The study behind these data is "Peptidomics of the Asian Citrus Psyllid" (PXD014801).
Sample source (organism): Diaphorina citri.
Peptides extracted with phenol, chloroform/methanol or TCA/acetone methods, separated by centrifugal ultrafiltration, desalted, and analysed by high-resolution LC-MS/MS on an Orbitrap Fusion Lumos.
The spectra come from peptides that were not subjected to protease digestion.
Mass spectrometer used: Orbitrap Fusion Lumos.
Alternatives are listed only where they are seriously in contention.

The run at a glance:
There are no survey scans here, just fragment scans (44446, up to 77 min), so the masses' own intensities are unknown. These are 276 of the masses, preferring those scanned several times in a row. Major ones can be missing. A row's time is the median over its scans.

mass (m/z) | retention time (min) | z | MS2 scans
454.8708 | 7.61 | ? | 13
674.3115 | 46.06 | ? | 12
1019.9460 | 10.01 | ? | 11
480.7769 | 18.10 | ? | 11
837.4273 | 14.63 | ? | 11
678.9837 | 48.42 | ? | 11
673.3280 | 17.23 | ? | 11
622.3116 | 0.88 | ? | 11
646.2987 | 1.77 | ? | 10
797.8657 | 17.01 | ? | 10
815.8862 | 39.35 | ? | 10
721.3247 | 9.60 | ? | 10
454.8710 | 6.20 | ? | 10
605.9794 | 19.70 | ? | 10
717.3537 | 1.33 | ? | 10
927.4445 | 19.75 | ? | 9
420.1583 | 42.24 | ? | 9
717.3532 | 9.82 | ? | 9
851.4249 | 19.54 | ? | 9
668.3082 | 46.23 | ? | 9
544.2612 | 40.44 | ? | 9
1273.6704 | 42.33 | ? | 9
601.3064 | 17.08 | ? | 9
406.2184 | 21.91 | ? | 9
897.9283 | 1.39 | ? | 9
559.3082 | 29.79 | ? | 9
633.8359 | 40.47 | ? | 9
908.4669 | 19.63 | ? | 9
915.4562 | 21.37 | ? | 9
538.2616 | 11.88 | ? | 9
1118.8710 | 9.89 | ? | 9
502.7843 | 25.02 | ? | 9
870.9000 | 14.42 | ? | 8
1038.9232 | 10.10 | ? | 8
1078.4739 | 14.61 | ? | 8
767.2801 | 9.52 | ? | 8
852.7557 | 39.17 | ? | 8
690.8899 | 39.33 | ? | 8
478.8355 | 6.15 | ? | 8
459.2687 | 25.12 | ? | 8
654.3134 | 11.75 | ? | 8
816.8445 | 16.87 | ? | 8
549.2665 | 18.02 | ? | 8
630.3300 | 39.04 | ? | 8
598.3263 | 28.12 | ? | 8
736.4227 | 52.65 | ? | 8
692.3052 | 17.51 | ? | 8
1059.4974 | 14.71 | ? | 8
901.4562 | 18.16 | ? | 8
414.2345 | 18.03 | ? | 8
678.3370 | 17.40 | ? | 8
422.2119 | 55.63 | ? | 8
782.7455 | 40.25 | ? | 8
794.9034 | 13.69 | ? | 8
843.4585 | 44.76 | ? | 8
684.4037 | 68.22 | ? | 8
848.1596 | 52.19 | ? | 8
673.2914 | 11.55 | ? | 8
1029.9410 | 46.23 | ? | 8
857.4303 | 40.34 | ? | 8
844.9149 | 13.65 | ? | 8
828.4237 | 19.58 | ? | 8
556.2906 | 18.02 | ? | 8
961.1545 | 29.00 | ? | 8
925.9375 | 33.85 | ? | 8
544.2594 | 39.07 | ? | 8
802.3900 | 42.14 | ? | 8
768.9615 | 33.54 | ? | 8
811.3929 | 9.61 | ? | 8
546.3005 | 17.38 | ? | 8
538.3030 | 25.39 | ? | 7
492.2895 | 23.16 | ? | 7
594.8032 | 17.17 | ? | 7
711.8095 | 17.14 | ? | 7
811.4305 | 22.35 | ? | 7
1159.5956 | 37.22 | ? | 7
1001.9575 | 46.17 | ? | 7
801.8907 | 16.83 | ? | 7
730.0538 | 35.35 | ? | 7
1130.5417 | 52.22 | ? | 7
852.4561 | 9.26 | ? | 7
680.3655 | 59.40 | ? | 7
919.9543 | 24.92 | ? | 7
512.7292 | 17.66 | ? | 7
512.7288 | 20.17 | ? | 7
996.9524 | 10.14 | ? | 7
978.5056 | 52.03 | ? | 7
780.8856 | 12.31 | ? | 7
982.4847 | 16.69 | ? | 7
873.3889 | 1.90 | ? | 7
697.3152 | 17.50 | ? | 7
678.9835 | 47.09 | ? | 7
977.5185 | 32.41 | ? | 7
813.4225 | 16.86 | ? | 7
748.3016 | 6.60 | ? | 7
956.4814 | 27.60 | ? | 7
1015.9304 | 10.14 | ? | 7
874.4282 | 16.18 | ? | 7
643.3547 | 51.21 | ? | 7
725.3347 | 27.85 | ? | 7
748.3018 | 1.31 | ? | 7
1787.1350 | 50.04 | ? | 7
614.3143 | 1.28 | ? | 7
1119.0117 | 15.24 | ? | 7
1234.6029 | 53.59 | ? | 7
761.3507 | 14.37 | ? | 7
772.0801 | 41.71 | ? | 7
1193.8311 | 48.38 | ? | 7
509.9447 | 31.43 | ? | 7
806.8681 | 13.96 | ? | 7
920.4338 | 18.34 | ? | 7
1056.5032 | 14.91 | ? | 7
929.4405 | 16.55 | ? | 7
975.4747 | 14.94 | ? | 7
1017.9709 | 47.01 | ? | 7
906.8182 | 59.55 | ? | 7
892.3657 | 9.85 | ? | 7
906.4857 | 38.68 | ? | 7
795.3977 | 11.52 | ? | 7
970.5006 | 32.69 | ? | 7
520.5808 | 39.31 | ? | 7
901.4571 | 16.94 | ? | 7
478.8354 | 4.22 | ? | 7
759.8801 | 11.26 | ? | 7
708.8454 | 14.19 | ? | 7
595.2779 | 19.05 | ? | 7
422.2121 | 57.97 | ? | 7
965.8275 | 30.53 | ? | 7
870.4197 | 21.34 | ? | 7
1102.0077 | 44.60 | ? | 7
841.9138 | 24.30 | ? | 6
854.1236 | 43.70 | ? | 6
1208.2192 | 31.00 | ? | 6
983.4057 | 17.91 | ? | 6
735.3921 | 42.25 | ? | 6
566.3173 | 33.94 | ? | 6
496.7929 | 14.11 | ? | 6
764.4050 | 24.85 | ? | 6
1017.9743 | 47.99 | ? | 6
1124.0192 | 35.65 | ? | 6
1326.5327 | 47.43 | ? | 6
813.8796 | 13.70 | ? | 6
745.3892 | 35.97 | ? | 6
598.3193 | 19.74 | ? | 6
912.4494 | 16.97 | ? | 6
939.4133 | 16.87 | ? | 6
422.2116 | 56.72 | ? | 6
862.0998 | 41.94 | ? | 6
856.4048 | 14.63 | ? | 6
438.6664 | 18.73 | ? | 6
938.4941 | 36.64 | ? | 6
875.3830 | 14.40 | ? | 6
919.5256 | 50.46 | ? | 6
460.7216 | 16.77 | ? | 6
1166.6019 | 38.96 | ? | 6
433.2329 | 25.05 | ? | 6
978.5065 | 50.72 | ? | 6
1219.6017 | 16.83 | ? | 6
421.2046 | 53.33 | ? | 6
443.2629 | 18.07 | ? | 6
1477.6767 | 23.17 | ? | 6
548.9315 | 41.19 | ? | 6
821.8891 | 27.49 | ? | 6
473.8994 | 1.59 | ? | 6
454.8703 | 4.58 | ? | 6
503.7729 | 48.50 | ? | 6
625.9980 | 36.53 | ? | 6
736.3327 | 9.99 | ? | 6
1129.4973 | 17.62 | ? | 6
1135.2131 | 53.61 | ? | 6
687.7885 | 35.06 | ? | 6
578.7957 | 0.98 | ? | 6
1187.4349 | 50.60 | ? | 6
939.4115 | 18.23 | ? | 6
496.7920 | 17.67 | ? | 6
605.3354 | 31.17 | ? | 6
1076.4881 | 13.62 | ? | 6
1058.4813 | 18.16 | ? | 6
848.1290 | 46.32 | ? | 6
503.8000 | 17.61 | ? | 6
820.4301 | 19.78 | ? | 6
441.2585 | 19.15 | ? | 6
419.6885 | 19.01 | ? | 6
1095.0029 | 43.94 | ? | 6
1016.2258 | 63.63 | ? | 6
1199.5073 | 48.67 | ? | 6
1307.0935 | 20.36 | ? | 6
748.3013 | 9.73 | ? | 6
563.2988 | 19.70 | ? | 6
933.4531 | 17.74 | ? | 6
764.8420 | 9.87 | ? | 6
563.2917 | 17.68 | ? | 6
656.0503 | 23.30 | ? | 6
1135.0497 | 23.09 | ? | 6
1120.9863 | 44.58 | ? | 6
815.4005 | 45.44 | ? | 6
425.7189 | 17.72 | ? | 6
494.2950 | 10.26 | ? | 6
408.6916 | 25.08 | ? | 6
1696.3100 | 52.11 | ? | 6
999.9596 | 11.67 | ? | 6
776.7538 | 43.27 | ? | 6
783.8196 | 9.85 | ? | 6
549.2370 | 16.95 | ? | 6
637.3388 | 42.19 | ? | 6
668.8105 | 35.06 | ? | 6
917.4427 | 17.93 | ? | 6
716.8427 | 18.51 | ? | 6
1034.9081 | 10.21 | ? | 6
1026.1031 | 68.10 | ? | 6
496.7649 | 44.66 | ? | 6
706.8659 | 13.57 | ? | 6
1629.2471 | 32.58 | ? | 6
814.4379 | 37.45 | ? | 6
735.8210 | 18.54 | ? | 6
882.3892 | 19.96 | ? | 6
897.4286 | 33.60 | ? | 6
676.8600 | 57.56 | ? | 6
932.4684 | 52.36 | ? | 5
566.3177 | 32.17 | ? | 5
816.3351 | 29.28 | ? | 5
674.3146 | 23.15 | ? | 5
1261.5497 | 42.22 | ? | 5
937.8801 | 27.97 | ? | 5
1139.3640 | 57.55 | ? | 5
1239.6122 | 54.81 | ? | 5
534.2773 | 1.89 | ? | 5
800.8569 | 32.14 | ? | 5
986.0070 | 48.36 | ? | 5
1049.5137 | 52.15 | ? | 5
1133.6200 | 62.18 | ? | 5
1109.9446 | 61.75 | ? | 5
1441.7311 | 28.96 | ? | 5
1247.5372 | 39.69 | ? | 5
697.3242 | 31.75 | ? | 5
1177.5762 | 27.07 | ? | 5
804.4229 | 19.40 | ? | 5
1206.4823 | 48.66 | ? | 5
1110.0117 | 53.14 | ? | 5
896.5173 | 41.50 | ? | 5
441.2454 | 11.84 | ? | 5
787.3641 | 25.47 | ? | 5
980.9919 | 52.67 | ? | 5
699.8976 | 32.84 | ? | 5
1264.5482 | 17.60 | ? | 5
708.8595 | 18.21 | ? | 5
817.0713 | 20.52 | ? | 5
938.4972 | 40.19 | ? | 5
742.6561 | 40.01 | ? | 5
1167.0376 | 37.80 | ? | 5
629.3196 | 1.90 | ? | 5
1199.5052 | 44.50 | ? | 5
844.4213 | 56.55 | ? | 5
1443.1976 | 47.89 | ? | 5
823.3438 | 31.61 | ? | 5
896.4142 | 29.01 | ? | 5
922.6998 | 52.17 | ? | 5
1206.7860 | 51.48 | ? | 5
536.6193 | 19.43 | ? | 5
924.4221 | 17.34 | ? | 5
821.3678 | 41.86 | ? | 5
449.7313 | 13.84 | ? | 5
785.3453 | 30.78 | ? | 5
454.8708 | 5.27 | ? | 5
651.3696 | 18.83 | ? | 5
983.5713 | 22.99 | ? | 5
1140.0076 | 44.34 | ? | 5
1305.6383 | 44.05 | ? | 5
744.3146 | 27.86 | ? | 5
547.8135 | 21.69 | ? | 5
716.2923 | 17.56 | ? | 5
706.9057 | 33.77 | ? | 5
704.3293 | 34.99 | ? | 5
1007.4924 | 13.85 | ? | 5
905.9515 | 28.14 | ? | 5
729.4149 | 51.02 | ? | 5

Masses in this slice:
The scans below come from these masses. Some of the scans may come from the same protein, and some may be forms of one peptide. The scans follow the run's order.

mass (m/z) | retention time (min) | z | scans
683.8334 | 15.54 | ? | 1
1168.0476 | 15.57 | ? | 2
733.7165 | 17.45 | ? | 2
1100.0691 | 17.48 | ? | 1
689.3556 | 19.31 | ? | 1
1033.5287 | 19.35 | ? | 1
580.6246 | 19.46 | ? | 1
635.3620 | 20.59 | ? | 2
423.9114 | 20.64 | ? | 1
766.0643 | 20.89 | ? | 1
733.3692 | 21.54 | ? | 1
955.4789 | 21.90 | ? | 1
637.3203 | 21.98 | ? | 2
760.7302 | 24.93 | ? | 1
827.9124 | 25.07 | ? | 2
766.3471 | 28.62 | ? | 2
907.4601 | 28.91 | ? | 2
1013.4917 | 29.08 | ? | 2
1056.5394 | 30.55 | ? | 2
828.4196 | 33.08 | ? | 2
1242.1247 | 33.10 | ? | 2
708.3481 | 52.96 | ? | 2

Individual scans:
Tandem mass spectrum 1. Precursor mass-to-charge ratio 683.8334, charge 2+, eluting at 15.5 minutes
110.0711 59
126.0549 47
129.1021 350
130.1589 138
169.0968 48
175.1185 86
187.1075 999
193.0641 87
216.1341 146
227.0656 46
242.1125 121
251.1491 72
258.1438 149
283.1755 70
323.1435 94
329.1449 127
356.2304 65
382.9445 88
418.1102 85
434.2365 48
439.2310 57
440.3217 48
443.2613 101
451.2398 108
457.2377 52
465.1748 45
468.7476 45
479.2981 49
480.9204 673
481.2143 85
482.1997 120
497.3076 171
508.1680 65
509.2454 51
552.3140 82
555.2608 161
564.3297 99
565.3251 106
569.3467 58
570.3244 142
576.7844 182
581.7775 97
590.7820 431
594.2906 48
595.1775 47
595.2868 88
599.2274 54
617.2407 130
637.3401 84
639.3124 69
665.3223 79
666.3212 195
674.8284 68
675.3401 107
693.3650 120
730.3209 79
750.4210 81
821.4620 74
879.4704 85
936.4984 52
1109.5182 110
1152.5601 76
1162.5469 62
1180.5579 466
Proposed sequence: [+42.0106]-SDDKELKGGHAPA
Confidence: firm
Also possible: none found
Peak annotations: 110.0711 -> immonium H, 169.0968 -> y2-18, 187.1075 -> y2, 227.0656 -> b2-18, 258.1438 -> y3, 323.1435 -> internal GGHA, 356.2304 -> internal LKGG, 509.2454 -> y6, 555.2608 -> b10^2, 581.7775 -> b11-18^2, 590.7820 -> b11^2, 599.2274 -> b5-18, 617.2407 -> b5, 637.3401 -> y7, 639.3124 -> b12^2, 674.8284 -> parent-18^2, 730.3209 -> b6, 750.4210 -> y8, 879.4704 -> y9, 1109.5182 -> b10, 1152.5601 -> a11, 1162.5469 -> b11-18, 1180.5579 -> b11

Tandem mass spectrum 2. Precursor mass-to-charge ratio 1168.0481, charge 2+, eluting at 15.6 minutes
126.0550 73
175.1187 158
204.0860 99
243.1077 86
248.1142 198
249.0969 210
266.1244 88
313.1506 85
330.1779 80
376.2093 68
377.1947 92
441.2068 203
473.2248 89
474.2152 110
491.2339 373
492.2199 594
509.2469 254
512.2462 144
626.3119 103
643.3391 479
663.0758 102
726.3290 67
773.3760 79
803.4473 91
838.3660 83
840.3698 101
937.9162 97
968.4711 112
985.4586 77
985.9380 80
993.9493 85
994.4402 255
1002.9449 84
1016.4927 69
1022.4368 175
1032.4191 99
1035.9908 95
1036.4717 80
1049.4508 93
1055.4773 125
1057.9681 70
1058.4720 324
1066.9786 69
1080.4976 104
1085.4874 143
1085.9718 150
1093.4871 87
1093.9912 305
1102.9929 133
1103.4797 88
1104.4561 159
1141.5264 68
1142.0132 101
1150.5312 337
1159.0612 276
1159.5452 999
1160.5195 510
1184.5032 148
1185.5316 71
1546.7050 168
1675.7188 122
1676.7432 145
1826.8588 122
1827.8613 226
Proposed sequence: QHKDPHNKSSTTSDEPTNQAL
Confidence: good
Also possible: none found
Peak annotations: 243.1077 -> internal NQ, 248.1142 -> b2-18, 249.0969 -> b2-17, 266.1244 -> b2, 313.1506 -> internal PTN, 330.1779 -> internal NKS, 376.2093 -> b3-18, 377.1947 -> b3-17, 441.2068 -> internal PTNQ, 491.2339 -> b4-18, 492.2199 -> b4-17, 509.2469 -> b4, 512.2462 -> internal PTNQA, 626.3119 -> y6-17, 643.3391 -> y6, 726.3290 -> b6-17, 838.3660 -> b15-17^2, 840.3698 -> b7-17, 968.4711 -> b8-17, 993.9493 -> b18-18^2, 994.4402 -> b18-17^2, 1002.9449 -> b18^2, 1057.9681 -> b19-18^2, 1058.4720 -> y10-17, 1066.9786 -> b19^2, 1093.4871 -> b20-18^2, 1093.9912 -> b20-17^2, 1159.0612 -> parent-18^2, 1159.5452 -> b10, 1546.7050 -> b14-17, 1675.7188 -> b15-17, 1826.8588 -> y17, 1827.8613 -> y17+i

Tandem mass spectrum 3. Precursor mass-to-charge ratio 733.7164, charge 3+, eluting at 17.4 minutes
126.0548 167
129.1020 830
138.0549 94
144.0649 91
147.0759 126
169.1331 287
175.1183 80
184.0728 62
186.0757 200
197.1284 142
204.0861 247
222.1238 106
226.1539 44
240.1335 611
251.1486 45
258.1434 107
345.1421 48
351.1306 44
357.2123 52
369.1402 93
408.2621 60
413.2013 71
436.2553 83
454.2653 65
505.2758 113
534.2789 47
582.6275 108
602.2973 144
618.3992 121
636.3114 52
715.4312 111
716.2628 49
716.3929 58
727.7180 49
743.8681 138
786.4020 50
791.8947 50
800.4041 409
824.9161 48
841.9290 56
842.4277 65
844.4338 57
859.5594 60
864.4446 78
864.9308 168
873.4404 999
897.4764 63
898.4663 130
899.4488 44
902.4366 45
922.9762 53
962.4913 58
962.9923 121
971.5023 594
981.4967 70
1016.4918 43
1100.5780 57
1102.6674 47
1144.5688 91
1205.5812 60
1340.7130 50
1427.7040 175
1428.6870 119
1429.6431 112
Proposed sequence: EKPVPSVEKSHHNKPNMIQ
Confidence: firm
Also possible: none found
Peak annotations: 147.0759 -> y1, 169.1331 -> internal PV-28, 197.1284 -> internal PV, 226.1539 -> internal KP, 240.1335 -> b2-18, 258.1434 -> b2, 357.2123 -> internal VEK, 413.2013 -> internal PSVE, 436.2553 -> b4-18, 454.2653 -> b4, 602.2973 -> y5, 727.7180 -> parent-18^3, 824.9161 -> y14^2, 844.4338 -> y7, 864.4446 -> y15-18^2, 864.9308 -> y15-17^2, 873.4404 -> y15^2, 922.9762 -> y16^2, 962.4913 -> y17-18^2, 962.9923 -> y17-17^2, 971.5023 -> y17^2, 981.4967 -> y8, 1205.5812 -> y10

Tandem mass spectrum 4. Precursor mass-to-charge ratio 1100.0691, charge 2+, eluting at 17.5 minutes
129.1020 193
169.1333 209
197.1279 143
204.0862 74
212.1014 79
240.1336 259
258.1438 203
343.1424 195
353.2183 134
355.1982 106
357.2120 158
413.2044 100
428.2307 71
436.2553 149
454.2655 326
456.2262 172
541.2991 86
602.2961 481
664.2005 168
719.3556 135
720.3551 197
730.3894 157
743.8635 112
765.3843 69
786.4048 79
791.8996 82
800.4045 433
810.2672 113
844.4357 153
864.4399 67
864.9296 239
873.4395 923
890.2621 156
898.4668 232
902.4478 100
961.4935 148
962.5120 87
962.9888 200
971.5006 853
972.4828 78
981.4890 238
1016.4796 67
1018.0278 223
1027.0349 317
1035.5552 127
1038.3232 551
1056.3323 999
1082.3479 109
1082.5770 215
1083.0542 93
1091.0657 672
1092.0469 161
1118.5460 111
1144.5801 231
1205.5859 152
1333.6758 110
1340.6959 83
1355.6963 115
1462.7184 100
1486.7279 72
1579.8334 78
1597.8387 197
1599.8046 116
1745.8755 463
The same neutral mass as scan 3, at another charge and at about the same time. Shared peaks include that scan's b2, b4, y5, y7, y8, y10, y15^2 and y17^2.
Proposed sequence: EKPVPSVEKSHHNKPNMIQ
Confidence: firm
Also possible: none found
Peak annotations: 169.1333 -> internal PV-28, 197.1279 -> internal PV, 212.1014 -> internal PN, 240.1336 -> b2-18, 258.1438 -> b2, 343.1424 -> internal PNM, 355.1982 -> b3, 357.2120 -> internal VEK, 413.2044 -> internal PSVE, 436.2553 -> b4-18, 454.2655 -> b4, 456.2262 -> internal PNMI, 541.2991 -> b10^2, 602.2961 -> y5, 730.3894 -> y6, 844.4357 -> y7, 864.4399 -> y15-18^2, 864.9296 -> y15-17^2, 873.4395 -> y15^2, 961.4935 -> b17-18^2, 962.9888 -> y17-17^2, 971.5006 -> y17^2, 981.4890 -> y8, 1018.0278 -> b18-18^2, 1027.0349 -> b18^2, 1035.5552 -> y18^2, 1091.0657 -> parent-18^2, 1118.5460 -> y9, 1205.5859 -> y10, 1333.6758 -> y11, 1355.6963 -> b12, 1462.7184 -> y12, 1579.8334 -> b14-18, 1597.8387 -> b14, 1745.8755 -> y15

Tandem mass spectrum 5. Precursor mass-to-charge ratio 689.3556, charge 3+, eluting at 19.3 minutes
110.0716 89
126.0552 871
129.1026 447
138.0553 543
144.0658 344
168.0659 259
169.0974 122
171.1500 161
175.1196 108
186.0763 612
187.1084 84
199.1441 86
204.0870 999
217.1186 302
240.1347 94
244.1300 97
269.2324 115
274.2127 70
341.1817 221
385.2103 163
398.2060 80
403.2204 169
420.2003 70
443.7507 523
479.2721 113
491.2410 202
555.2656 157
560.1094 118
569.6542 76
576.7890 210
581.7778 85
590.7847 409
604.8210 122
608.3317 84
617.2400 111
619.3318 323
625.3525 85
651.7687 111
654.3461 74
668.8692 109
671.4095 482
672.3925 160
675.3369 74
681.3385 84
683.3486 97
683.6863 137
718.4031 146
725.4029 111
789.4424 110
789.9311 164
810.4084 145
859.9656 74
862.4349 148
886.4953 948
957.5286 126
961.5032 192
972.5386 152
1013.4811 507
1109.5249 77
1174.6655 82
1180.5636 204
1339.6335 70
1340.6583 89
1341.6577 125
Compared with scan 1, this peptide measures about 699.39 Da heavier. The peaks in common include that scan's b5, b10, b10^2, b11 and b11^2. Shifted by that mass: scan 1's y2 to 886.4953 (y9 here), y3 to 957.5286 (y10 here).
Proposed sequence: [+42.0106]-SDDKELKGGHAPAVKAGGMR
Confidence: firm
Also possible: none found
Peak annotations: 110.0716 -> immonium H, 175.1196 -> y1, 240.1347 -> internal APA, 420.2003 -> y4, 443.7507 -> y9^2, 479.2721 -> y10^2, 491.2410 -> y5, 555.2656 -> b10^2, 569.6542 -> y17^3, 581.7778 -> b11-18^2, 590.7847 -> b11^2, 604.8210 -> y13^2, 617.2400 -> b5, 619.3318 -> y6, 668.8692 -> y14^2, 683.3486 -> parent-18^3, 683.6863 -> parent-18^3+i, 718.4031 -> y7, 789.4424 -> y8, 789.9311 -> y16^2, 886.4953 -> y9, 957.5286 -> y10, 1109.5249 -> b10, 1180.5636 -> b11

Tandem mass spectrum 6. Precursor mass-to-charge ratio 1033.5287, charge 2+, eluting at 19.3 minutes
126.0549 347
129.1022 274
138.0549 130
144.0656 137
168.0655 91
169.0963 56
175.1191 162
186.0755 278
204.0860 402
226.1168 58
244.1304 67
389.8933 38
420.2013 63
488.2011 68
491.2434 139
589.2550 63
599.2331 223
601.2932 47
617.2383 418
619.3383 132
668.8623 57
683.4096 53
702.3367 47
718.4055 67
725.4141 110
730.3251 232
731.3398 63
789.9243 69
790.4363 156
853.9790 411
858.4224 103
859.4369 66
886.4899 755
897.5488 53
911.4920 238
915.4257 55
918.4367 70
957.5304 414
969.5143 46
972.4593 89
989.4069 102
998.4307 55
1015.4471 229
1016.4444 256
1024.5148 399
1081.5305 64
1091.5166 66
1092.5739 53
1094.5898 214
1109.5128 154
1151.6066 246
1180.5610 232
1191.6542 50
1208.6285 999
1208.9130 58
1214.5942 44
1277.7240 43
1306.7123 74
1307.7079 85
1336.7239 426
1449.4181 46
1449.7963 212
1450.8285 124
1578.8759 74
Same neutral mass as scan 5, in a different charge state and at about the same time. The peaks in common include scan 5's y4, y5, y6, y7, y9, y10, y14^2 and y16^2.
Proposed sequence: [+42.0106]-SDDKELKGGHAPAVKAGGMR
Confidence: firm
Also possible: none found
Peak annotations: 169.0963 -> internal AP, 175.1191 -> y1, 244.1304 -> internal DK, 420.2013 -> y4, 488.2011 -> b4, 491.2434 -> y5, 599.2331 -> b5-18, 617.2383 -> b5, 619.3383 -> y6, 668.8623 -> y14^2, 718.4055 -> y7, 725.4141 -> y15^2, 730.3251 -> b6, 789.9243 -> y16^2, 853.9790 -> y17^2, 858.4224 -> b7, 886.4899 -> y9, 911.4920 -> y18^2, 915.4257 -> b8, 957.5304 -> y10, 972.4593 -> b9, 1024.5148 -> parent-18^2, 1081.5305 -> a10, 1091.5166 -> b10-18, 1094.5898 -> y11, 1109.5128 -> b10, 1151.6066 -> y12, 1180.5610 -> b11, 1208.6285 -> y13, 1336.7239 -> y14, 1449.7963 -> y15, 1578.8759 -> y16

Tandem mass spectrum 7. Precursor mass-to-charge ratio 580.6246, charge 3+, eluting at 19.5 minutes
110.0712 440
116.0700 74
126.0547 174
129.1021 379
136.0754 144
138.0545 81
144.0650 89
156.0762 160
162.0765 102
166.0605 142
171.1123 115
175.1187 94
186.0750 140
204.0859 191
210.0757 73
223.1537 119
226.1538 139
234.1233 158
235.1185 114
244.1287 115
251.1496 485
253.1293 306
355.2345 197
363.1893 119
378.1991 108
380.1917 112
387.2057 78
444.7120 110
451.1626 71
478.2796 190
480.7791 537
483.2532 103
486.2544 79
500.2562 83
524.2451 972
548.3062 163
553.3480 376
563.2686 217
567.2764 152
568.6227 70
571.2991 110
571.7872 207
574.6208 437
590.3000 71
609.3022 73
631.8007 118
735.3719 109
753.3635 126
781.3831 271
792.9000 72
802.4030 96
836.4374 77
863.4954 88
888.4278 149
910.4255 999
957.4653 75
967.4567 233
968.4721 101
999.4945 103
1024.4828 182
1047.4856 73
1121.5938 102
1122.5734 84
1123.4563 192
Proposed sequence: ATRNFYVDGHTPKPH
Confidence: firm
Also possible: none found
Peak annotations: 110.0712 -> immonium H, 136.0754 -> immonium Y, 156.0762 -> y1, 235.1185 -> y2-18, 253.1293 -> y2, 378.1991 -> y7-18^2, 387.2057 -> y7^2, 444.7120 -> y8^2, 478.2796 -> y4, 524.2451 -> internal NFYV, 567.2764 -> y10-17^2, 574.6208 -> parent-18^3, 590.3000 -> b5, 631.8007 -> b11^2, 753.3635 -> b6, 792.9000 -> b14^2, 888.4278 -> y8, 967.4567 -> b8, 1024.4828 -> b9

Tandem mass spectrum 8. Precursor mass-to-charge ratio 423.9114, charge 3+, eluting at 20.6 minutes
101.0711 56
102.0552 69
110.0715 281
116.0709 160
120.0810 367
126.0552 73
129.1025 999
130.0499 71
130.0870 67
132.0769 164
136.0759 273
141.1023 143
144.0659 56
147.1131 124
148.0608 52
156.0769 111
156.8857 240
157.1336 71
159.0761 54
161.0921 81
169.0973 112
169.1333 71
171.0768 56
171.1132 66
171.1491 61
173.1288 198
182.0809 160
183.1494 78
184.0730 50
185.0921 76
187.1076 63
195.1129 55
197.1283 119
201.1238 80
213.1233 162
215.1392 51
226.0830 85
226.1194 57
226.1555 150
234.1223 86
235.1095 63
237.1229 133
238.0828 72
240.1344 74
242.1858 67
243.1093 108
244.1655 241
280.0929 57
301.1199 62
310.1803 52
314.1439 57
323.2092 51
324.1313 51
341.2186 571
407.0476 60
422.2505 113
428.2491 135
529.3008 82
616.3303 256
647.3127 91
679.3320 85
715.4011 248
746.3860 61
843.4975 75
Proposed sequence: NQALKVSTSPPK
Confidence: firm
Also possible: none found
Peak annotations: 101.0711 -> immonium Q, 129.1025 -> y1-18, 130.0870 -> y1-17, 147.1131 -> y1, 171.1132 -> y3^2, 226.0830 -> b2-17, 226.1555 -> y2-18, 243.1093 -> b2, 244.1655 -> y2, 314.1439 -> b3, 323.2092 -> y3-18, 341.2186 -> y3, 422.2505 -> y8^2, 428.2491 -> y4, 529.3008 -> y5, 616.3303 -> y6, 715.4011 -> y7, 843.4975 -> y8

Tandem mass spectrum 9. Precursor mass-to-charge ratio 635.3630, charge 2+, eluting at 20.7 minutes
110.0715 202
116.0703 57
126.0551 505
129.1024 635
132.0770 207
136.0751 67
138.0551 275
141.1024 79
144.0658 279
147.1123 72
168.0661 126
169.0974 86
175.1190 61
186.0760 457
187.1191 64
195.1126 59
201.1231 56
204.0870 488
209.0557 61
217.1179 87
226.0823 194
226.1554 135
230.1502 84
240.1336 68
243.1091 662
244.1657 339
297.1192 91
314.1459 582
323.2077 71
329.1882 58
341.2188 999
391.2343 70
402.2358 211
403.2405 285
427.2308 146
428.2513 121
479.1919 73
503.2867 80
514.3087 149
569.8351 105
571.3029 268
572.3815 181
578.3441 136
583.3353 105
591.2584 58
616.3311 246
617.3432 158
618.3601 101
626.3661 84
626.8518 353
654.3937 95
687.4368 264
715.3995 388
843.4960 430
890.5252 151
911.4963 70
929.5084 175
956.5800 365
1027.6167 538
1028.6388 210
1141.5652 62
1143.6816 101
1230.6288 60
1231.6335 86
The same neutral mass as scan 8, in a different charge state and at about the same time. Shared peaks include scan 8's b3, y1, y2, y3, y4, y6, y7 and y8.
Proposed sequence: NQALKVSTSPPK
Confidence: firm
Also possible: none found
Peak annotations: 129.1024 -> y1-18, 147.1123 -> y1, 195.1126 -> internal PP, 226.0823 -> b2-17, 226.1554 -> y2-18, 243.1091 -> b2, 244.1657 -> y2, 297.1192 -> b3-17, 314.1459 -> b3, 323.2077 -> y3-18, 341.2188 -> y3, 427.2308 -> b4, 428.2513 -> y4, 514.3087 -> y10^2, 578.3441 -> y11^2, 616.3311 -> y6, 626.8518 -> parent-17^2, 654.3937 -> b6, 715.3995 -> y7, 843.4960 -> y8, 911.4963 -> b9-18, 929.5084 -> b9, 956.5800 -> y9, 1027.6167 -> y10

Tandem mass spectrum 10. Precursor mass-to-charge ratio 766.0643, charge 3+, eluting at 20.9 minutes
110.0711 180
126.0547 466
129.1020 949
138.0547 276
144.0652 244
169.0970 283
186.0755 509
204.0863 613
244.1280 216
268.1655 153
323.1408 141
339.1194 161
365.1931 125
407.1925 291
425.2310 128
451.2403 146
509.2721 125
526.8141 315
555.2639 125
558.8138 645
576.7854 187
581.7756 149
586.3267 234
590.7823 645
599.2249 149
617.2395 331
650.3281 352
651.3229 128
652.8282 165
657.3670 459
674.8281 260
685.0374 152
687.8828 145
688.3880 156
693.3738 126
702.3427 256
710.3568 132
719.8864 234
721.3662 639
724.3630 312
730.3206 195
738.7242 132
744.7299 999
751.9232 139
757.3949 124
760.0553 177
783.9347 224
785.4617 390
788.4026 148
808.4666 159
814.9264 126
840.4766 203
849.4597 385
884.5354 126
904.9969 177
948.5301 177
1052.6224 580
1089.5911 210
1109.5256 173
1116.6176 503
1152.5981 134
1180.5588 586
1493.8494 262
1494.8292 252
Relative to scan 5, the neutral mass is about 230.13 Da heavier. The peaks in common include scan 5's b5, b10, b10^2, b11 and b11^2. Shifted by that mass: scan 5's y4 to 650.3281 (y6 here), y5 to 721.3662 (y7 here), y6 to 849.4597 (y8 here), y7 to 948.5301 (y9 here), y9 to 1116.6176 (y11 here).
Proposed sequence: [+42.0106]-SDDKELKGGHAPAVKAGGM[+15.9949]RIT
Confidence: good
Also possible: none found
Peak annotations: 110.0711 -> immonium H, 169.0970 -> internal AP, 244.1280 -> internal DK, 268.1655 -> internal PAV, 425.2310 -> y8^2, 526.8141 -> y11-64^2, 555.2639 -> b10^2, 558.8138 -> y11^2, 581.7756 -> b11-18^2, 586.3267 -> y6-64, 590.7823 -> b11^2, 599.2249 -> b5-18, 617.2395 -> b5, 650.3281 -> y6, 657.3670 -> y7-64, 674.8281 -> b13^2, 687.8828 -> y15-64^2, 688.3880 -> y15-64^2+i, 719.8864 -> y15^2, 721.3662 -> y7, 724.3630 -> b14^2, 730.3206 -> b6, 744.7299 -> parent-64^3, 760.0553 -> parent-18^3, 783.9347 -> y16^2, 785.4617 -> y8-64, 788.4026 -> b15^2, 814.9264 -> b16-18^2, 840.4766 -> y17^2, 849.4597 -> y8, 884.5354 -> y9-64, 904.9969 -> y18^2, 948.5301 -> y9, 1052.6224 -> y11-64, 1109.5256 -> b10, 1116.6176 -> y11, 1180.5588 -> b11

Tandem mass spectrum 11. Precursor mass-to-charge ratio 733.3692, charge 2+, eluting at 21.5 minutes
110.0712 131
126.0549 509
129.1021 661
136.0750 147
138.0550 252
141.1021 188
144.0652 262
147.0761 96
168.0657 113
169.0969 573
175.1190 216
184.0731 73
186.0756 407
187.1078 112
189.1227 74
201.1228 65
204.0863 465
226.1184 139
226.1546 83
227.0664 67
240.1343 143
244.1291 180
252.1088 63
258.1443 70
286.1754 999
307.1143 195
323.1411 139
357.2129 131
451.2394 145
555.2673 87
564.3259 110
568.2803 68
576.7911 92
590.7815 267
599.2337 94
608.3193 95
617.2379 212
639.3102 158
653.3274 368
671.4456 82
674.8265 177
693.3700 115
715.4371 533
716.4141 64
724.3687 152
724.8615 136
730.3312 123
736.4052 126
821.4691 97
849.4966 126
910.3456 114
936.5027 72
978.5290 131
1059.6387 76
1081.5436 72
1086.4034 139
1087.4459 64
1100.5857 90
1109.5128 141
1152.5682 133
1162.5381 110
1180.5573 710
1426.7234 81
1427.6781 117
Compared with scan 1, this peptide measures about 99.07 Da heavier. The peaks in common include scan 1's b5, b6, b10, b10^2, b11, b11^2 and b12^2. Moved by the same mass: that scan's y2 to 286.1754 (y3 here), y3 to 357.2129 (y4 here), y6 to 608.3193 (y7 here), y7 to 736.4052 (y8 here), y8 to 849.4966 (y9 here).
Proposed sequence: [+42.0106]-SDDKELKGGHAPAV
Confidence: firm
Also possible: none found
Peak annotations: 110.0712 -> immonium H, 189.1227 -> y2, 227.0664 -> b2-18, 240.1343 -> internal APA, 252.1088 -> internal GGH, 286.1754 -> y3, 357.2129 -> y4, 555.2673 -> b10^2, 590.7815 -> b11^2, 599.2337 -> b5-18, 608.3193 -> y7, 617.2379 -> b5, 639.3102 -> b12^2, 674.8265 -> b13^2, 724.3687 -> parent-18^2, 724.8615 -> parent-17^2, 730.3312 -> b6, 736.4052 -> y8, 849.4966 -> y9, 978.5290 -> y10, 1109.5128 -> b10, 1152.5682 -> a11, 1162.5381 -> b11-18, 1180.5573 -> b11

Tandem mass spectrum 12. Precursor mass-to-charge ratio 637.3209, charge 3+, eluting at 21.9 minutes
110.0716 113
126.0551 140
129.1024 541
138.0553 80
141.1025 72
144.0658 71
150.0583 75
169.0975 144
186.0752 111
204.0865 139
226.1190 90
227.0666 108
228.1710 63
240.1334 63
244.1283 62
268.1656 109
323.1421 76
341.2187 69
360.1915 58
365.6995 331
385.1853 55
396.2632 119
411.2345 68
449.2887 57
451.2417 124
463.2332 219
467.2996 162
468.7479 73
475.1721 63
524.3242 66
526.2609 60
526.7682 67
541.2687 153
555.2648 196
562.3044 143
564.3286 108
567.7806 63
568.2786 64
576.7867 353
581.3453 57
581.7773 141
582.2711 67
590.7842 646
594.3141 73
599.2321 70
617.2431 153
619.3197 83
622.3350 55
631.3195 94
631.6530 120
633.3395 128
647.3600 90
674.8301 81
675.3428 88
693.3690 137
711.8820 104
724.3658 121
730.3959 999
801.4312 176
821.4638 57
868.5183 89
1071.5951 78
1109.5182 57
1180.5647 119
Relative to scan 6, the neutral mass is about 156.10 Da lighter. Recurring here: that scan's b5, b10 and b11. Moved by the same mass, divided by the ion's charge: scan 6's y6 to 463.2332 (y5 here), y7 to 562.3044 (y6 here), y9 to 730.3959 (y8 here), y10 to 801.4312 (y9 here), y15^2 to 647.3600 (y14^2 here).
Proposed sequence: [+42.0106]-SDDKELKGGHAPAVKAGGM
Confidence: firm
Also possible: none found
Peak annotations: 110.0716 -> immonium H, 141.1025 -> internal AP-28, 150.0583 -> y1, 169.0975 -> internal AP, 227.0666 -> b2-18, 228.1710 -> internal VK, 240.1334 -> internal APA, 244.1283 -> internal DK, 268.1656 -> internal PAV, 365.6995 -> y8^2, 396.2632 -> internal PAVK, 463.2332 -> y5, 467.2996 -> internal PAVKA, 524.3242 -> internal PAVKAG, 526.7682 -> y12^2, 555.2648 -> b10^2, 562.3044 -> y6, 581.7773 -> b11-18^2, 582.2711 -> b11-17^2, 590.7842 -> b11^2, 599.2321 -> b5-18, 617.2431 -> b5, 631.3195 -> parent-18^3, 631.6530 -> parent-17^3, 633.3395 -> y7, 647.3600 -> y14^2, 674.8301 -> b13^2, 711.8820 -> y15^2, 724.3658 -> b14^2, 730.3959 -> y8, 801.4312 -> y9, 1109.5182 -> b10, 1180.5647 -> b11

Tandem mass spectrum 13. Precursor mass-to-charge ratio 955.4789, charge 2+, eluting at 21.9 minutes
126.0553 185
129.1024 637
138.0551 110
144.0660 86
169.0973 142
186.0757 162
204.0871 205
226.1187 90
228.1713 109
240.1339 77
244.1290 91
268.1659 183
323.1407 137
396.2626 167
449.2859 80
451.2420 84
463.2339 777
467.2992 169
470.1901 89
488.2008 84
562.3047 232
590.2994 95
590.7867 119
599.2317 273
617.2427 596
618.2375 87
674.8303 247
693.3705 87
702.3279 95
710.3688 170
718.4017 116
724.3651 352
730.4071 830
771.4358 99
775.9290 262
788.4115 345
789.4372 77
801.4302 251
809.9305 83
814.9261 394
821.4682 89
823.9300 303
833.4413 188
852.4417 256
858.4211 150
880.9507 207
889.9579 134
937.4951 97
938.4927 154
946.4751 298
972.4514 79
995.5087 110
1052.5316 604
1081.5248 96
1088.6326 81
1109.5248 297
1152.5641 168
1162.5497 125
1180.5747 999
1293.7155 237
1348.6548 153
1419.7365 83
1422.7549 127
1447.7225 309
Same neutral mass as scan 12, at another charge and at about the same time. Recurring here: scan 12's b5, b10, b11^2, b13^2, b14^2, y5, y6 and y9.
Proposed sequence: [+42.0106]-SDDKELKGGHAPAVKAGGM
Confidence: firm
Also possible: none found
Peak annotations: 169.0973 -> internal AP, 228.1713 -> internal VK, 240.1339 -> internal APA, 244.1290 -> internal DK, 268.1659 -> internal PAV, 396.2626 -> internal PAVK, 463.2339 -> y5, 467.2992 -> internal PAVKA, 470.1901 -> b4-18, 488.2008 -> b4, 562.3047 -> y6, 590.7867 -> b11^2, 599.2317 -> b5-18, 617.2427 -> b5, 674.8303 -> b13^2, 724.3651 -> b14^2, 775.9290 -> y16^2, 788.4115 -> b15^2, 801.4302 -> y9, 814.9261 -> b16-18^2, 823.9300 -> b16^2, 833.4413 -> y17^2, 852.4417 -> b17^2, 858.4211 -> b7, 880.9507 -> b18^2, 938.4927 -> y10, 946.4751 -> parent-18^2, 995.5087 -> y11, 1052.5316 -> y12, 1081.5248 -> a10, 1109.5248 -> b10, 1162.5497 -> b11-18, 1293.7155 -> y14, 1348.6548 -> b13, 1422.7549 -> y15, 1447.7225 -> b14

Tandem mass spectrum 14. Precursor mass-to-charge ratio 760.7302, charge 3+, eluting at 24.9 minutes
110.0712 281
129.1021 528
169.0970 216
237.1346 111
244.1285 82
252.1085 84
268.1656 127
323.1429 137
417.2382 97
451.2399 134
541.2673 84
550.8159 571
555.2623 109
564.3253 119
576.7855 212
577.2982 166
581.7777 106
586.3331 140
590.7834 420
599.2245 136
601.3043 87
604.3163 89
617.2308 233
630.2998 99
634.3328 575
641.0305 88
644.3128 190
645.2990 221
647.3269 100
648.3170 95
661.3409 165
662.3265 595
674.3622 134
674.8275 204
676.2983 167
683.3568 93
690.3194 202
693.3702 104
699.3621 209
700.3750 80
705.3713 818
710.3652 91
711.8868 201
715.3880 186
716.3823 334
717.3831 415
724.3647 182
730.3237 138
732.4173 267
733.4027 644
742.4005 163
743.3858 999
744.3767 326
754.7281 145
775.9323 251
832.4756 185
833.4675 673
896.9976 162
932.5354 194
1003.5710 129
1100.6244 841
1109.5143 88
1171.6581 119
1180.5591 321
Against scan 10, this peptide measures about 16.00 Da lighter. Recurring here: scan 10's b6, b10, b10^2, b11, b11^2, b13^2 and b14^2. Shifted by that mass, divided by the ion's charge: scan 10's y6 to 634.3328, y7 to 705.3713, y8 to 833.4675, y8^2 to 417.2382, y9 to 932.5354.
Proposed sequence: [+42.0106]-SDDKELKGGHAPAVKAGGMRIT
Confidence: firm
Also possible: none found
Peak annotations: 110.0712 -> immonium H, 169.0970 -> internal AP, 244.1285 -> internal DK, 252.1085 -> internal GGH, 268.1656 -> internal PAV, 417.2382 -> y8^2, 550.8159 -> y11^2, 555.2623 -> b10^2, 581.7777 -> b11-18^2, 586.3331 -> y12^2, 590.7834 -> b11^2, 599.2245 -> b5-18, 630.2998 -> b12-18^2, 634.3328 -> y6, 641.0305 -> y19^3, 674.3622 -> y14-18^2, 674.8275 -> b13^2, 705.3713 -> y7, 711.8868 -> y15^2, 724.3647 -> b14^2, 730.3237 -> b6, 754.7281 -> parent-18^3, 775.9323 -> y16^2, 832.4756 -> y17^2, 833.4675 -> y8, 896.9976 -> y18^2, 932.5354 -> y9, 1003.5710 -> y10, 1100.6244 -> y11, 1109.5143 -> b10, 1171.6581 -> y12, 1180.5591 -> b11

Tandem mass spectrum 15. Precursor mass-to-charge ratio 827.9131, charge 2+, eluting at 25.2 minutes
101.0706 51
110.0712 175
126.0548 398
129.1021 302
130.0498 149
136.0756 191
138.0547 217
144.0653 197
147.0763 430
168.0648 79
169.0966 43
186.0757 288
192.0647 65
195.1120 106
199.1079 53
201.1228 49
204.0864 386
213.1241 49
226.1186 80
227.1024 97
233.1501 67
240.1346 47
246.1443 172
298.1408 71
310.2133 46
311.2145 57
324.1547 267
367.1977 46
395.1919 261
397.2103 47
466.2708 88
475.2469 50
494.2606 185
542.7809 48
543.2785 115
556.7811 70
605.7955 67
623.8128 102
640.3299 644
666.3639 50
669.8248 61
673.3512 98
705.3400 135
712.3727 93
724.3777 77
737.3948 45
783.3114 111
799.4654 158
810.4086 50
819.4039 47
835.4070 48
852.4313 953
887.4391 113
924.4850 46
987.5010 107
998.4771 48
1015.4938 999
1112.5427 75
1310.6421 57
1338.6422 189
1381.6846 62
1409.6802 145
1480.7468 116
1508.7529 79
Proposed sequence: GAPIRGNADYPPEAVQ
Confidence: firm
Also possible: none found
Peak annotations: 101.0706 -> a2, 130.0498 -> y1-17, 136.0756 -> immonium Y, 147.0763 -> y1, 169.0966 -> internal AP, 195.1120 -> internal PP, 199.1079 -> internal PE-28, 226.1186 -> b3, 227.1024 -> internal PE, 246.1443 -> y2, 298.1408 -> internal PEA, 324.1547 -> internal PPE, 395.1919 -> internal PPEA, 397.2103 -> internal PEAV, 494.2606 -> internal PPEAV, 543.2785 -> y5, 556.7811 -> b11^2, 640.3299 -> y6, 666.3639 -> b7, 669.8248 -> b13^2, 705.3400 -> b14^2, 819.4039 -> parent-17^2, 835.4070 -> b9-17, 852.4313 -> b9, 987.5010 -> a10, 998.4771 -> b10-17, 1015.4938 -> b10, 1112.5427 -> b11, 1310.6421 -> a13, 1338.6422 -> b13, 1381.6846 -> a14, 1409.6802 -> b14, 1480.7468 -> a15, 1508.7529 -> b15

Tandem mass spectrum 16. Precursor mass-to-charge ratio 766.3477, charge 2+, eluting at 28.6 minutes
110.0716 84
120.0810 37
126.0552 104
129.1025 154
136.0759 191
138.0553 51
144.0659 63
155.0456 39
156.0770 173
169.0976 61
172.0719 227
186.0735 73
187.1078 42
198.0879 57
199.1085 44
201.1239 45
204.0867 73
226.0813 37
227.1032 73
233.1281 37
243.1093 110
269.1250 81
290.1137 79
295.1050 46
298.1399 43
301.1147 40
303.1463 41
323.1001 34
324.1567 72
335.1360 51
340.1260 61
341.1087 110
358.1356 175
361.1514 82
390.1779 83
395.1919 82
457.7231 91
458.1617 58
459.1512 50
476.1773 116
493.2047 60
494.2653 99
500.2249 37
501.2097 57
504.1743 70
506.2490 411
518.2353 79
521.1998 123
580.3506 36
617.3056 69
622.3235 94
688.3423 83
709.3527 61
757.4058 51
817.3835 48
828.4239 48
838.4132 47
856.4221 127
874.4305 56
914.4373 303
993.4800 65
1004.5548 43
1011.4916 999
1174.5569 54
Proposed sequence: GNADYPPEAVQSFH
Confidence: firm
Also possible: none found
Peak annotations: 110.0716 -> immonium H, 120.0810 -> immonium F, 136.0759 -> immonium Y, 155.0456 -> b2-17, 156.0770 -> y1, 172.0719 -> b2, 199.1085 -> internal PE-28, 226.0813 -> b3-17, 227.1032 -> internal PE, 243.1093 -> b3, 298.1399 -> internal PEA, 301.1147 -> internal NAD, 303.1463 -> y2, 324.1567 -> internal PPE, 340.1260 -> b4-18, 341.1087 -> b4-17, 358.1356 -> b4, 390.1779 -> y3, 395.1919 -> internal PPEA, 457.7231 -> y8^2, 493.2047 -> a5, 494.2653 -> internal PPEAV, 500.2249 -> y4-18, 501.2097 -> y4-17, 504.1743 -> b5-17, 506.2490 -> y9^2, 518.2353 -> y4, 521.1998 -> b5, 617.3056 -> y5, 622.3235 -> internal PPEAVQ, 688.3423 -> y6, 817.3835 -> y7, 914.4373 -> y8, 993.4800 -> y9-18, 1011.4916 -> y9, 1174.5569 -> y10

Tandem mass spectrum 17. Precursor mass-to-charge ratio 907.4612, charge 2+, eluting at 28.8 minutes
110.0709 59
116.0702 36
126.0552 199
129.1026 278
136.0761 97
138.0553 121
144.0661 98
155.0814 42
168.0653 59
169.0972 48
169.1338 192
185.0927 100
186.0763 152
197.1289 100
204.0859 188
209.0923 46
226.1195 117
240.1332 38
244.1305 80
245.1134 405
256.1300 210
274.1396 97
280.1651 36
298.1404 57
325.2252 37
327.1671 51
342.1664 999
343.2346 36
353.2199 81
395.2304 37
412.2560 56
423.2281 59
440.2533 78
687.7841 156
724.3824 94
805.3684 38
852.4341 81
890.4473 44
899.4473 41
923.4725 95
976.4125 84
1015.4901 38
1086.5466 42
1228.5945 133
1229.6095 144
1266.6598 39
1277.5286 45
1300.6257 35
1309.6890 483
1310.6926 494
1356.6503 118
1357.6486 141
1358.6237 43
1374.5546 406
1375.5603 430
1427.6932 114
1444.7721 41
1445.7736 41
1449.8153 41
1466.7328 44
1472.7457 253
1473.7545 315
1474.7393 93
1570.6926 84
Proposed sequence: TTAIAGAPIRGNADYPPE
Confidence: good
Also possible: none found
Peak annotations: 136.0761 -> immonium Y, 185.0927 -> b2-18, 226.1195 -> internal GAP, 245.1134 -> y2, 256.1300 -> b3-18, 274.1396 -> b3, 342.1664 -> y3, 440.2533 -> b5-18, 1228.5945 -> y11, 1309.6890 -> b14, 1310.6926 -> b14+i, 1356.6503 -> y13, 1357.6486 -> y13+i, 1427.6932 -> y14, 1472.7457 -> b15, 1473.7545 -> b15+i

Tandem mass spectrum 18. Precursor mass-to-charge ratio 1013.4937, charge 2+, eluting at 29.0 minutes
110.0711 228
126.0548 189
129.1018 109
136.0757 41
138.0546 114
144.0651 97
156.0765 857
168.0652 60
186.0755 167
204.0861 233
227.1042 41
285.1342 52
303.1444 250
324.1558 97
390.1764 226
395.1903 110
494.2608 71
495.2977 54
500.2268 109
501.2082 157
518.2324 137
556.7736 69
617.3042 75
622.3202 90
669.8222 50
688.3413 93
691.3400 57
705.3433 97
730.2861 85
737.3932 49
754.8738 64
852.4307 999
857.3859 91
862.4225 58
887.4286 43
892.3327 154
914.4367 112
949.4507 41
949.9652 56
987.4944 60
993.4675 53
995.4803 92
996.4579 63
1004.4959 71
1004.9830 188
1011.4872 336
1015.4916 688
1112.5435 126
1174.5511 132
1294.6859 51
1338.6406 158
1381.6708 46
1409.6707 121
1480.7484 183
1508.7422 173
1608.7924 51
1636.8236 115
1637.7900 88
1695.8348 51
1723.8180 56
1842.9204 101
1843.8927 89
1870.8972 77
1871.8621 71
Against scan 15, the neutral mass is about 371.16 Da heavier. Shared peaks include that scan's b10, b11, b11^2, b13, b13^2, b14, b14^2 and b15. Moved by the same mass: that scan's y1 to 518.2324 (y4 here), y2 to 617.3042 (y5 here), y5 to 914.4367 (y8 here), y6 to 1011.4872 (y9 here).
Proposed sequence: GAPIRGNADYPPEAVQSFH
Confidence: firm
Also possible: none found
Peak annotations: 110.0711 -> immonium H, 136.0757 -> immonium Y, 156.0765 -> y1, 227.1042 -> internal PE, 285.1342 -> y2-18, 303.1444 -> y2, 324.1558 -> internal PPE, 390.1764 -> y3, 395.1903 -> internal PPEA, 494.2608 -> internal PPEAV, 495.2977 -> b5, 500.2268 -> y4-18, 501.2082 -> y4-17, 518.2324 -> y4, 556.7736 -> b11^2, 617.3042 -> y5, 622.3202 -> internal PPEAVQ, 669.8222 -> b13^2, 688.3413 -> y6, 705.3433 -> b14^2, 737.3932 -> b8, 754.8738 -> b15^2, 852.4307 -> b9, 862.4225 -> b17^2, 914.4367 -> y8, 949.4507 -> y17^2, 987.4944 -> a10, 993.4675 -> y9-18, 1004.4959 -> parent-18^2, 1004.9830 -> parent-17^2, 1011.4872 -> y9, 1015.4916 -> b10, 1112.5435 -> b11, 1174.5511 -> y10, 1338.6406 -> b13, 1409.6707 -> b14, 1480.7484 -> a15, 1508.7422 -> b15, 1636.8236 -> b16, 1695.8348 -> a17, 1723.8180 -> b17, 1870.8972 -> b18

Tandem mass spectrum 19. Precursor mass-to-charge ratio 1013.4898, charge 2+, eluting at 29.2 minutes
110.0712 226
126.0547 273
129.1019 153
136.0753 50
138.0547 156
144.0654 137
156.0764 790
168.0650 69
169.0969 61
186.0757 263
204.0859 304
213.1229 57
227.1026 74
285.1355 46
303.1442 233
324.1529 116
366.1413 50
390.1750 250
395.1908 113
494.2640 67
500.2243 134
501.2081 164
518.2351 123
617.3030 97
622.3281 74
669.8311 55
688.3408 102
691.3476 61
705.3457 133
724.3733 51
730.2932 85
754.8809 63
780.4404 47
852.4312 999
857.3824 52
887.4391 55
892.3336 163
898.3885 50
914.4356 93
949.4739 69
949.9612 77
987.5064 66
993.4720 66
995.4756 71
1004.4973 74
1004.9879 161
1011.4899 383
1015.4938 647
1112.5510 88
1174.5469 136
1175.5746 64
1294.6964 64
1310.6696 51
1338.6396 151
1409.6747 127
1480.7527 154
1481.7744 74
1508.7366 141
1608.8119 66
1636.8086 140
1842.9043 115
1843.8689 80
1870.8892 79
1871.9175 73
The same precursor as scan 18 and at about the same time. The peaks in common include scan 18's y2, y3, y4, y5, y6, y8, y9 and y10.
Proposed sequence: GAPIRGNADYPPEAVQSFH
Confidence: firm
Also possible: none found
Peak annotations: 110.0712 -> immonium H, 136.0753 -> immonium Y, 156.0764 -> y1, 169.0969 -> internal AP, 227.1026 -> internal PE, 285.1355 -> y2-18, 303.1442 -> y2, 324.1529 -> internal PPE, 390.1750 -> y3, 395.1908 -> internal PPEA, 494.2640 -> internal PPEAV, 500.2243 -> y4-18, 501.2081 -> y4-17, 518.2351 -> y4, 617.3030 -> y5, 669.8311 -> b13^2, 688.3408 -> y6, 705.3457 -> b14^2, 754.8809 -> b15^2, 852.4312 -> b9, 914.4356 -> y8, 949.4739 -> y17^2, 993.4720 -> y9-18, 1004.4973 -> parent-18^2, 1004.9879 -> parent-17^2, 1011.4899 -> y9, 1015.4938 -> b10, 1112.5510 -> b11, 1174.5469 -> y10, 1338.6396 -> b13, 1409.6747 -> b14, 1480.7527 -> a15, 1508.7366 -> b15, 1608.8119 -> a16, 1636.8086 -> b16, 1842.9043 -> a18, 1870.8892 -> b18

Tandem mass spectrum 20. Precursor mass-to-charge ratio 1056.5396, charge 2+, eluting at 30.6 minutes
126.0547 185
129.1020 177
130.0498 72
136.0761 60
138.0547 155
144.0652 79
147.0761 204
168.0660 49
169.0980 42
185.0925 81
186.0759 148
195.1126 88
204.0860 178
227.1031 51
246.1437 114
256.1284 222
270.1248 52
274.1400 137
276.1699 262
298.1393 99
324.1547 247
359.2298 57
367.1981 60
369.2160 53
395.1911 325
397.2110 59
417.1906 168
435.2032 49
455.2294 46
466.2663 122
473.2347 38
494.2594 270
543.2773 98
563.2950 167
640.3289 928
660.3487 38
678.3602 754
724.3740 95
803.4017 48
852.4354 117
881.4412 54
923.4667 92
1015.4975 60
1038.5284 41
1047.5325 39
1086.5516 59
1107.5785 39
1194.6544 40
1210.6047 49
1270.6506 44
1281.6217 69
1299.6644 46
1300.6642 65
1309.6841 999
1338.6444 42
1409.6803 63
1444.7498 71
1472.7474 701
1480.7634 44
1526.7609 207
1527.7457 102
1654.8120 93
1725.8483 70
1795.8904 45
Compared with scan 17, the neutral mass is about 298.16 Da heavier. Recurring here: scan 17's b3, b14 and b15. Moved by the same mass: scan 17's y2 to 543.2773 (y5 here), y3 to 640.3289 (y6 here), y11 to 1526.7609 (y14 here), y13 to 1654.8120 (y16 here), y14 to 1725.8483 (y17 here).
Proposed sequence: TTAIAGAPIRGNADYPPEAVQ
Confidence: firm
Also possible: none found
Peak annotations: 130.0498 -> y1-17, 136.0761 -> immonium Y, 147.0761 -> y1, 169.0980 -> internal AP, 185.0925 -> b2-18, 195.1126 -> internal PP, 227.1031 -> internal PE, 246.1437 -> y2, 256.1284 -> b3-18, 274.1400 -> b3, 298.1393 -> internal PEA, 324.1547 -> internal PPE, 369.2160 -> b4-18, 395.1911 -> internal PPEA, 494.2594 -> internal PPEAV, 543.2773 -> y5, 640.3289 -> y6, 803.4017 -> y7, 1047.5325 -> parent-18^2, 1194.6544 -> b13, 1309.6841 -> b14, 1444.7498 -> a15, 1472.7474 -> b15, 1526.7609 -> y14, 1654.8120 -> y16, 1725.8483 -> y17, 1795.8904 -> b18

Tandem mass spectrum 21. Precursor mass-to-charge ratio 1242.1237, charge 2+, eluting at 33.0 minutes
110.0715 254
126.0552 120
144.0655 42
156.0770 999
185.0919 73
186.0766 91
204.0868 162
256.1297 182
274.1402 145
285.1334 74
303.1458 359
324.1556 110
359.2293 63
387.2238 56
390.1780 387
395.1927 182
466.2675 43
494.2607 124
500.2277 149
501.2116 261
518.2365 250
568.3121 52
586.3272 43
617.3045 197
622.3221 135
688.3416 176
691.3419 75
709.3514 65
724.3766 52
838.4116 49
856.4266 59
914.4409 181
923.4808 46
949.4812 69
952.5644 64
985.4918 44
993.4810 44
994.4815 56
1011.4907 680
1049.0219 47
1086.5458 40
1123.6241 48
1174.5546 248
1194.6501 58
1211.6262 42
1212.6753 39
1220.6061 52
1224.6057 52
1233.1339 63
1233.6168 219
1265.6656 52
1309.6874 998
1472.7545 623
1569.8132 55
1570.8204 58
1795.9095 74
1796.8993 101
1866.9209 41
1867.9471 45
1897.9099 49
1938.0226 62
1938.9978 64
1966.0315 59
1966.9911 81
Relative to scan 20, this peptide measures about 371.17 Da heavier. Shared peaks include scan 20's b3, b13, b14, b15 and b18. Shifted by that mass: scan 20's y1 to 518.2365 (y4 here), y2 to 617.3045 (y5 here), y5 to 914.4409 (y8 here), y6 to 1011.4907 (y9 here), y7 to 1174.5546 (y10 here).
Proposed sequence: TTAIAGAPIRGNADYPPEAVQSFH
Confidence: firm
Also possible: none found
Peak annotations: 110.0715 -> immonium H, 156.0770 -> y1, 185.0919 -> b2-18, 256.1297 -> b3-18, 274.1402 -> b3, 285.1334 -> y2-18, 303.1458 -> y2, 324.1556 -> internal PPE, 359.2293 -> a4, 387.2238 -> b4, 390.1780 -> y3, 395.1927 -> internal PPEA, 494.2607 -> internal PPEAV, 500.2277 -> y4-18, 501.2116 -> y4-17, 518.2365 -> y4, 568.3121 -> b7-18, 586.3272 -> b7, 617.3045 -> y5, 622.3221 -> internal PPEAVQ, 688.3416 -> y6, 914.4409 -> y8, 952.5644 -> b10, 993.4810 -> y9-18, 1011.4907 -> y9, 1049.0219 -> y20^2, 1123.6241 -> b12, 1174.5546 -> y10, 1194.6501 -> b13, 1233.6168 -> parent-17^2, 1309.6874 -> b14, 1472.7545 -> b15, 1569.8132 -> b16, 1570.8204 -> b16+i, 1795.9095 -> b18, 1796.8993 -> b18+i, 1866.9209 -> b19, 1897.9099 -> y17

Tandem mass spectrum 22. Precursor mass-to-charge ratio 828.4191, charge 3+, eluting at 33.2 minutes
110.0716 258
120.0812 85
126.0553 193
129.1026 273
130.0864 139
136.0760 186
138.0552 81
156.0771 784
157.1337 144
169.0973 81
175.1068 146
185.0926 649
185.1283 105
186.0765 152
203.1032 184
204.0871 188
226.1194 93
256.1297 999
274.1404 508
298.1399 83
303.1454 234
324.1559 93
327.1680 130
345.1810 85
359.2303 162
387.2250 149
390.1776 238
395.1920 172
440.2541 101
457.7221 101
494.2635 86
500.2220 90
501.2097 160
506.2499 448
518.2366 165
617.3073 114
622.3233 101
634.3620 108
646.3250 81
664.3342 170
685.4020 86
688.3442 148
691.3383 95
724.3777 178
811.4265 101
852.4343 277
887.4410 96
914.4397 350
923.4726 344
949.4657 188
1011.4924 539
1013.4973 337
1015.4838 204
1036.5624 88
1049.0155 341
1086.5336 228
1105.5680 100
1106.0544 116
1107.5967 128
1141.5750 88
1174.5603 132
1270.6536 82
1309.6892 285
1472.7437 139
The same neutral mass as scan 21, at another charge and at about the same time. Shared peaks include scan 21's y3, y4, y5, y6, y8, y9, y10 and y20^2.
Proposed sequence: TTAIAGAPIRGNADYPPEAVQSFH
Confidence: firm
Also possible: none found
Peak annotations: 110.0716 -> immonium H, 120.0812 -> immonium F, 136.0760 -> immonium Y, 156.0771 -> y1, 157.1337 -> internal AI-28, 169.0973 -> internal AP, 175.1068 -> a2, 185.0926 -> b2-18, 185.1283 -> internal AI, 203.1032 -> b2, 226.1194 -> internal GAP, 256.1297 -> b3-18, 274.1404 -> b3, 298.1399 -> internal PEA, 303.1454 -> y2, 324.1559 -> internal PPE, 359.2303 -> a4, 387.2250 -> b4, 390.1776 -> y3, 395.1920 -> internal PPEA, 440.2541 -> b5-18, 457.7221 -> y8^2, 494.2635 -> internal PPEAV, 500.2220 -> y4-18, 501.2097 -> y4-17, 506.2499 -> y9^2, 518.2366 -> y4, 617.3073 -> y5, 622.3233 -> internal PPEAVQ, 688.3442 -> y6, 914.4397 -> y8, 949.4657 -> y17^2, 1011.4924 -> y9, 1013.4973 -> y19^2, 1049.0155 -> y20^2, 1174.5603 -> y10, 1309.6892 -> b14, 1472.7437 -> b15

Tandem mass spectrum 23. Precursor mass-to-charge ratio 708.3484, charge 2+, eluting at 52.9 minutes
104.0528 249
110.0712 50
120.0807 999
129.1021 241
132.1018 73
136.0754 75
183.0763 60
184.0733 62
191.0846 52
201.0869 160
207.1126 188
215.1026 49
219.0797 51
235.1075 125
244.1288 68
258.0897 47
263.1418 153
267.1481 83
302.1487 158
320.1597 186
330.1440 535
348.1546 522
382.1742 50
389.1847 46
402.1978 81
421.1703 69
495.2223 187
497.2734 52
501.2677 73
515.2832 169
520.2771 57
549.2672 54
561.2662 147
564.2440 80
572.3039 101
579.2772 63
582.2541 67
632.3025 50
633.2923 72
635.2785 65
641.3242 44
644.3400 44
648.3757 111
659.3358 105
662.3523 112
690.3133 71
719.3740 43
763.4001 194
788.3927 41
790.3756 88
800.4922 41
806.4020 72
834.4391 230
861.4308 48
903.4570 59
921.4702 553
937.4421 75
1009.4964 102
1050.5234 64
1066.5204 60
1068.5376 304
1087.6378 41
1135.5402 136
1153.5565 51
Proposed sequence: [+42.0106]-ASFFSADKIGSML
Confidence: firm
Also possible: none found
Peak annotations: 104.0528 -> immonium M, 120.0807 -> immonium F, 132.1018 -> y1, 183.0763 -> b2-18, 191.0846 -> internal SM-28, 201.0869 -> b2, 207.1126 -> internal SF-28, 219.0797 -> internal SM, 235.1075 -> internal SF, 244.1288 -> internal DK, 263.1418 -> y2, 320.1597 -> a3, 330.1440 -> b3-18, 348.1546 -> b3, 382.1742 -> internal SFF, 389.1847 -> y4-18, 402.1978 -> internal SADK, 421.1703 -> internal FSAD, 495.2223 -> b4, 520.2771 -> y5, 564.2440 -> b5-18, 582.2541 -> b5, 635.2785 -> b6-18, 648.3757 -> y6, 763.4001 -> y7, 834.4391 -> y8, 903.4570 -> y9-18, 921.4702 -> y9, 1009.4964 -> b9, 1050.5234 -> y10-18, 1066.5204 -> b10, 1068.5376 -> y10, 1135.5402 -> b11-18, 1153.5565 -> b11

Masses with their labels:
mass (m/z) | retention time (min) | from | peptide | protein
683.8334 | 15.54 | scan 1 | [+42.0106]-SDDKELKGGHAPA | Death-associated protein 1 (A0A1S3DJB6)
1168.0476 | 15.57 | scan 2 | QHKDPHNKSSTTSDEPTNQAL | Death-associated protein 1 (A0A1S3DJB6)
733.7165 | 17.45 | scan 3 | EKPVPSVEKSHHNKPNMIQ | Death-associated protein 1 (A0A1S3DJB6)
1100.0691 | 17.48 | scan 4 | EKPVPSVEKSHHNKPNMIQ | Death-associated protein 1 (A0A1S3DJB6)
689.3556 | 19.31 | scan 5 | [+42.0106]-SDDKELKGGHAPAVKAGGMR | Death-associated protein 1 (A0A1S3DJB6)
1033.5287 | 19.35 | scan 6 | [+42.0106]-SDDKELKGGHAPAVKAGGMR | Death-associated protein 1 (A0A1S3DJB6)
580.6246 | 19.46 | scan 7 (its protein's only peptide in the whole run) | ATRNFYVDGHTPKPH | Adrenodoxin-like protein, mitochondrial (A0A1S4EBK1) (rests on one peptide)
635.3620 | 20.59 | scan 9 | NQALKVSTSPPK | Death-associated protein 1 (A0A1S3DJB6)
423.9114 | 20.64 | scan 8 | NQALKVSTSPPK | Death-associated protein 1 (A0A1S3DJB6)
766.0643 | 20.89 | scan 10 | [+42.0106]-SDDKELKGGHAPAVKAGGM[+15.9949]RIT | Death-associated protein 1 (A0A1S3DJB6)
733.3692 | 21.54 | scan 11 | [+42.0106]-SDDKELKGGHAPAV | Death-associated protein 1 (A0A1S3DJB6)
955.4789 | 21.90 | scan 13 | [+42.0106]-SDDKELKGGHAPAVKAGGM | Death-associated protein 1 (A0A1S3DJB6)
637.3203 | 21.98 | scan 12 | [+42.0106]-SDDKELKGGHAPAVKAGGM | Death-associated protein 1 (A0A1S3DJB6)
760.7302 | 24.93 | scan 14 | [+42.0106]-SDDKELKGGHAPAVKAGGMRIT | Death-associated protein 1 (A0A1S3DJB6)
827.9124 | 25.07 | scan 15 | GAPIRGNADYPPEAVQ | Death-associated protein 1 (A0A1S3DJB6)
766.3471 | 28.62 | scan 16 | GNADYPPEAVQSFH | Death-associated protein 1 (A0A1S3DJB6)
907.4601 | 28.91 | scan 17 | TTAIAGAPIRGNADYPPE | Death-associated protein 1 (A0A1S3DJB6)
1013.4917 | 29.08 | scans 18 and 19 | GAPIRGNADYPPEAVQSFH | Death-associated protein 1 (A0A1S3DJB6)
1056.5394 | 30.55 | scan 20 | TTAIAGAPIRGNADYPPEAVQ | Death-associated protein 1 (A0A1S3DJB6)
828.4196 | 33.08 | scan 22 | TTAIAGAPIRGNADYPPEAVQSFH | Death-associated protein 1 (A0A1S3DJB6)
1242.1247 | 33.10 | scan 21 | TTAIAGAPIRGNADYPPEAVQSFH | Death-associated protein 1 (A0A1S3DJB6)
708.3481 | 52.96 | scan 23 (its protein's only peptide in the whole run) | [+42.0106]-ASFFSADKIGSML | Calcium channel flower (A0A3Q0IM85) (rests on one peptide)

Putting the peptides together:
- Scans 1, 2, 3, 4, 5, 6, 8, 9, 10, 11, 12, 13, 14, 15, 16, 17, 18, 19, 20, 21 and 22: 14 peptides of Death-associated protein 1 (LOC103518836, A0A1S3DJB6). These scans cover residues 2-95 of its 99 residues.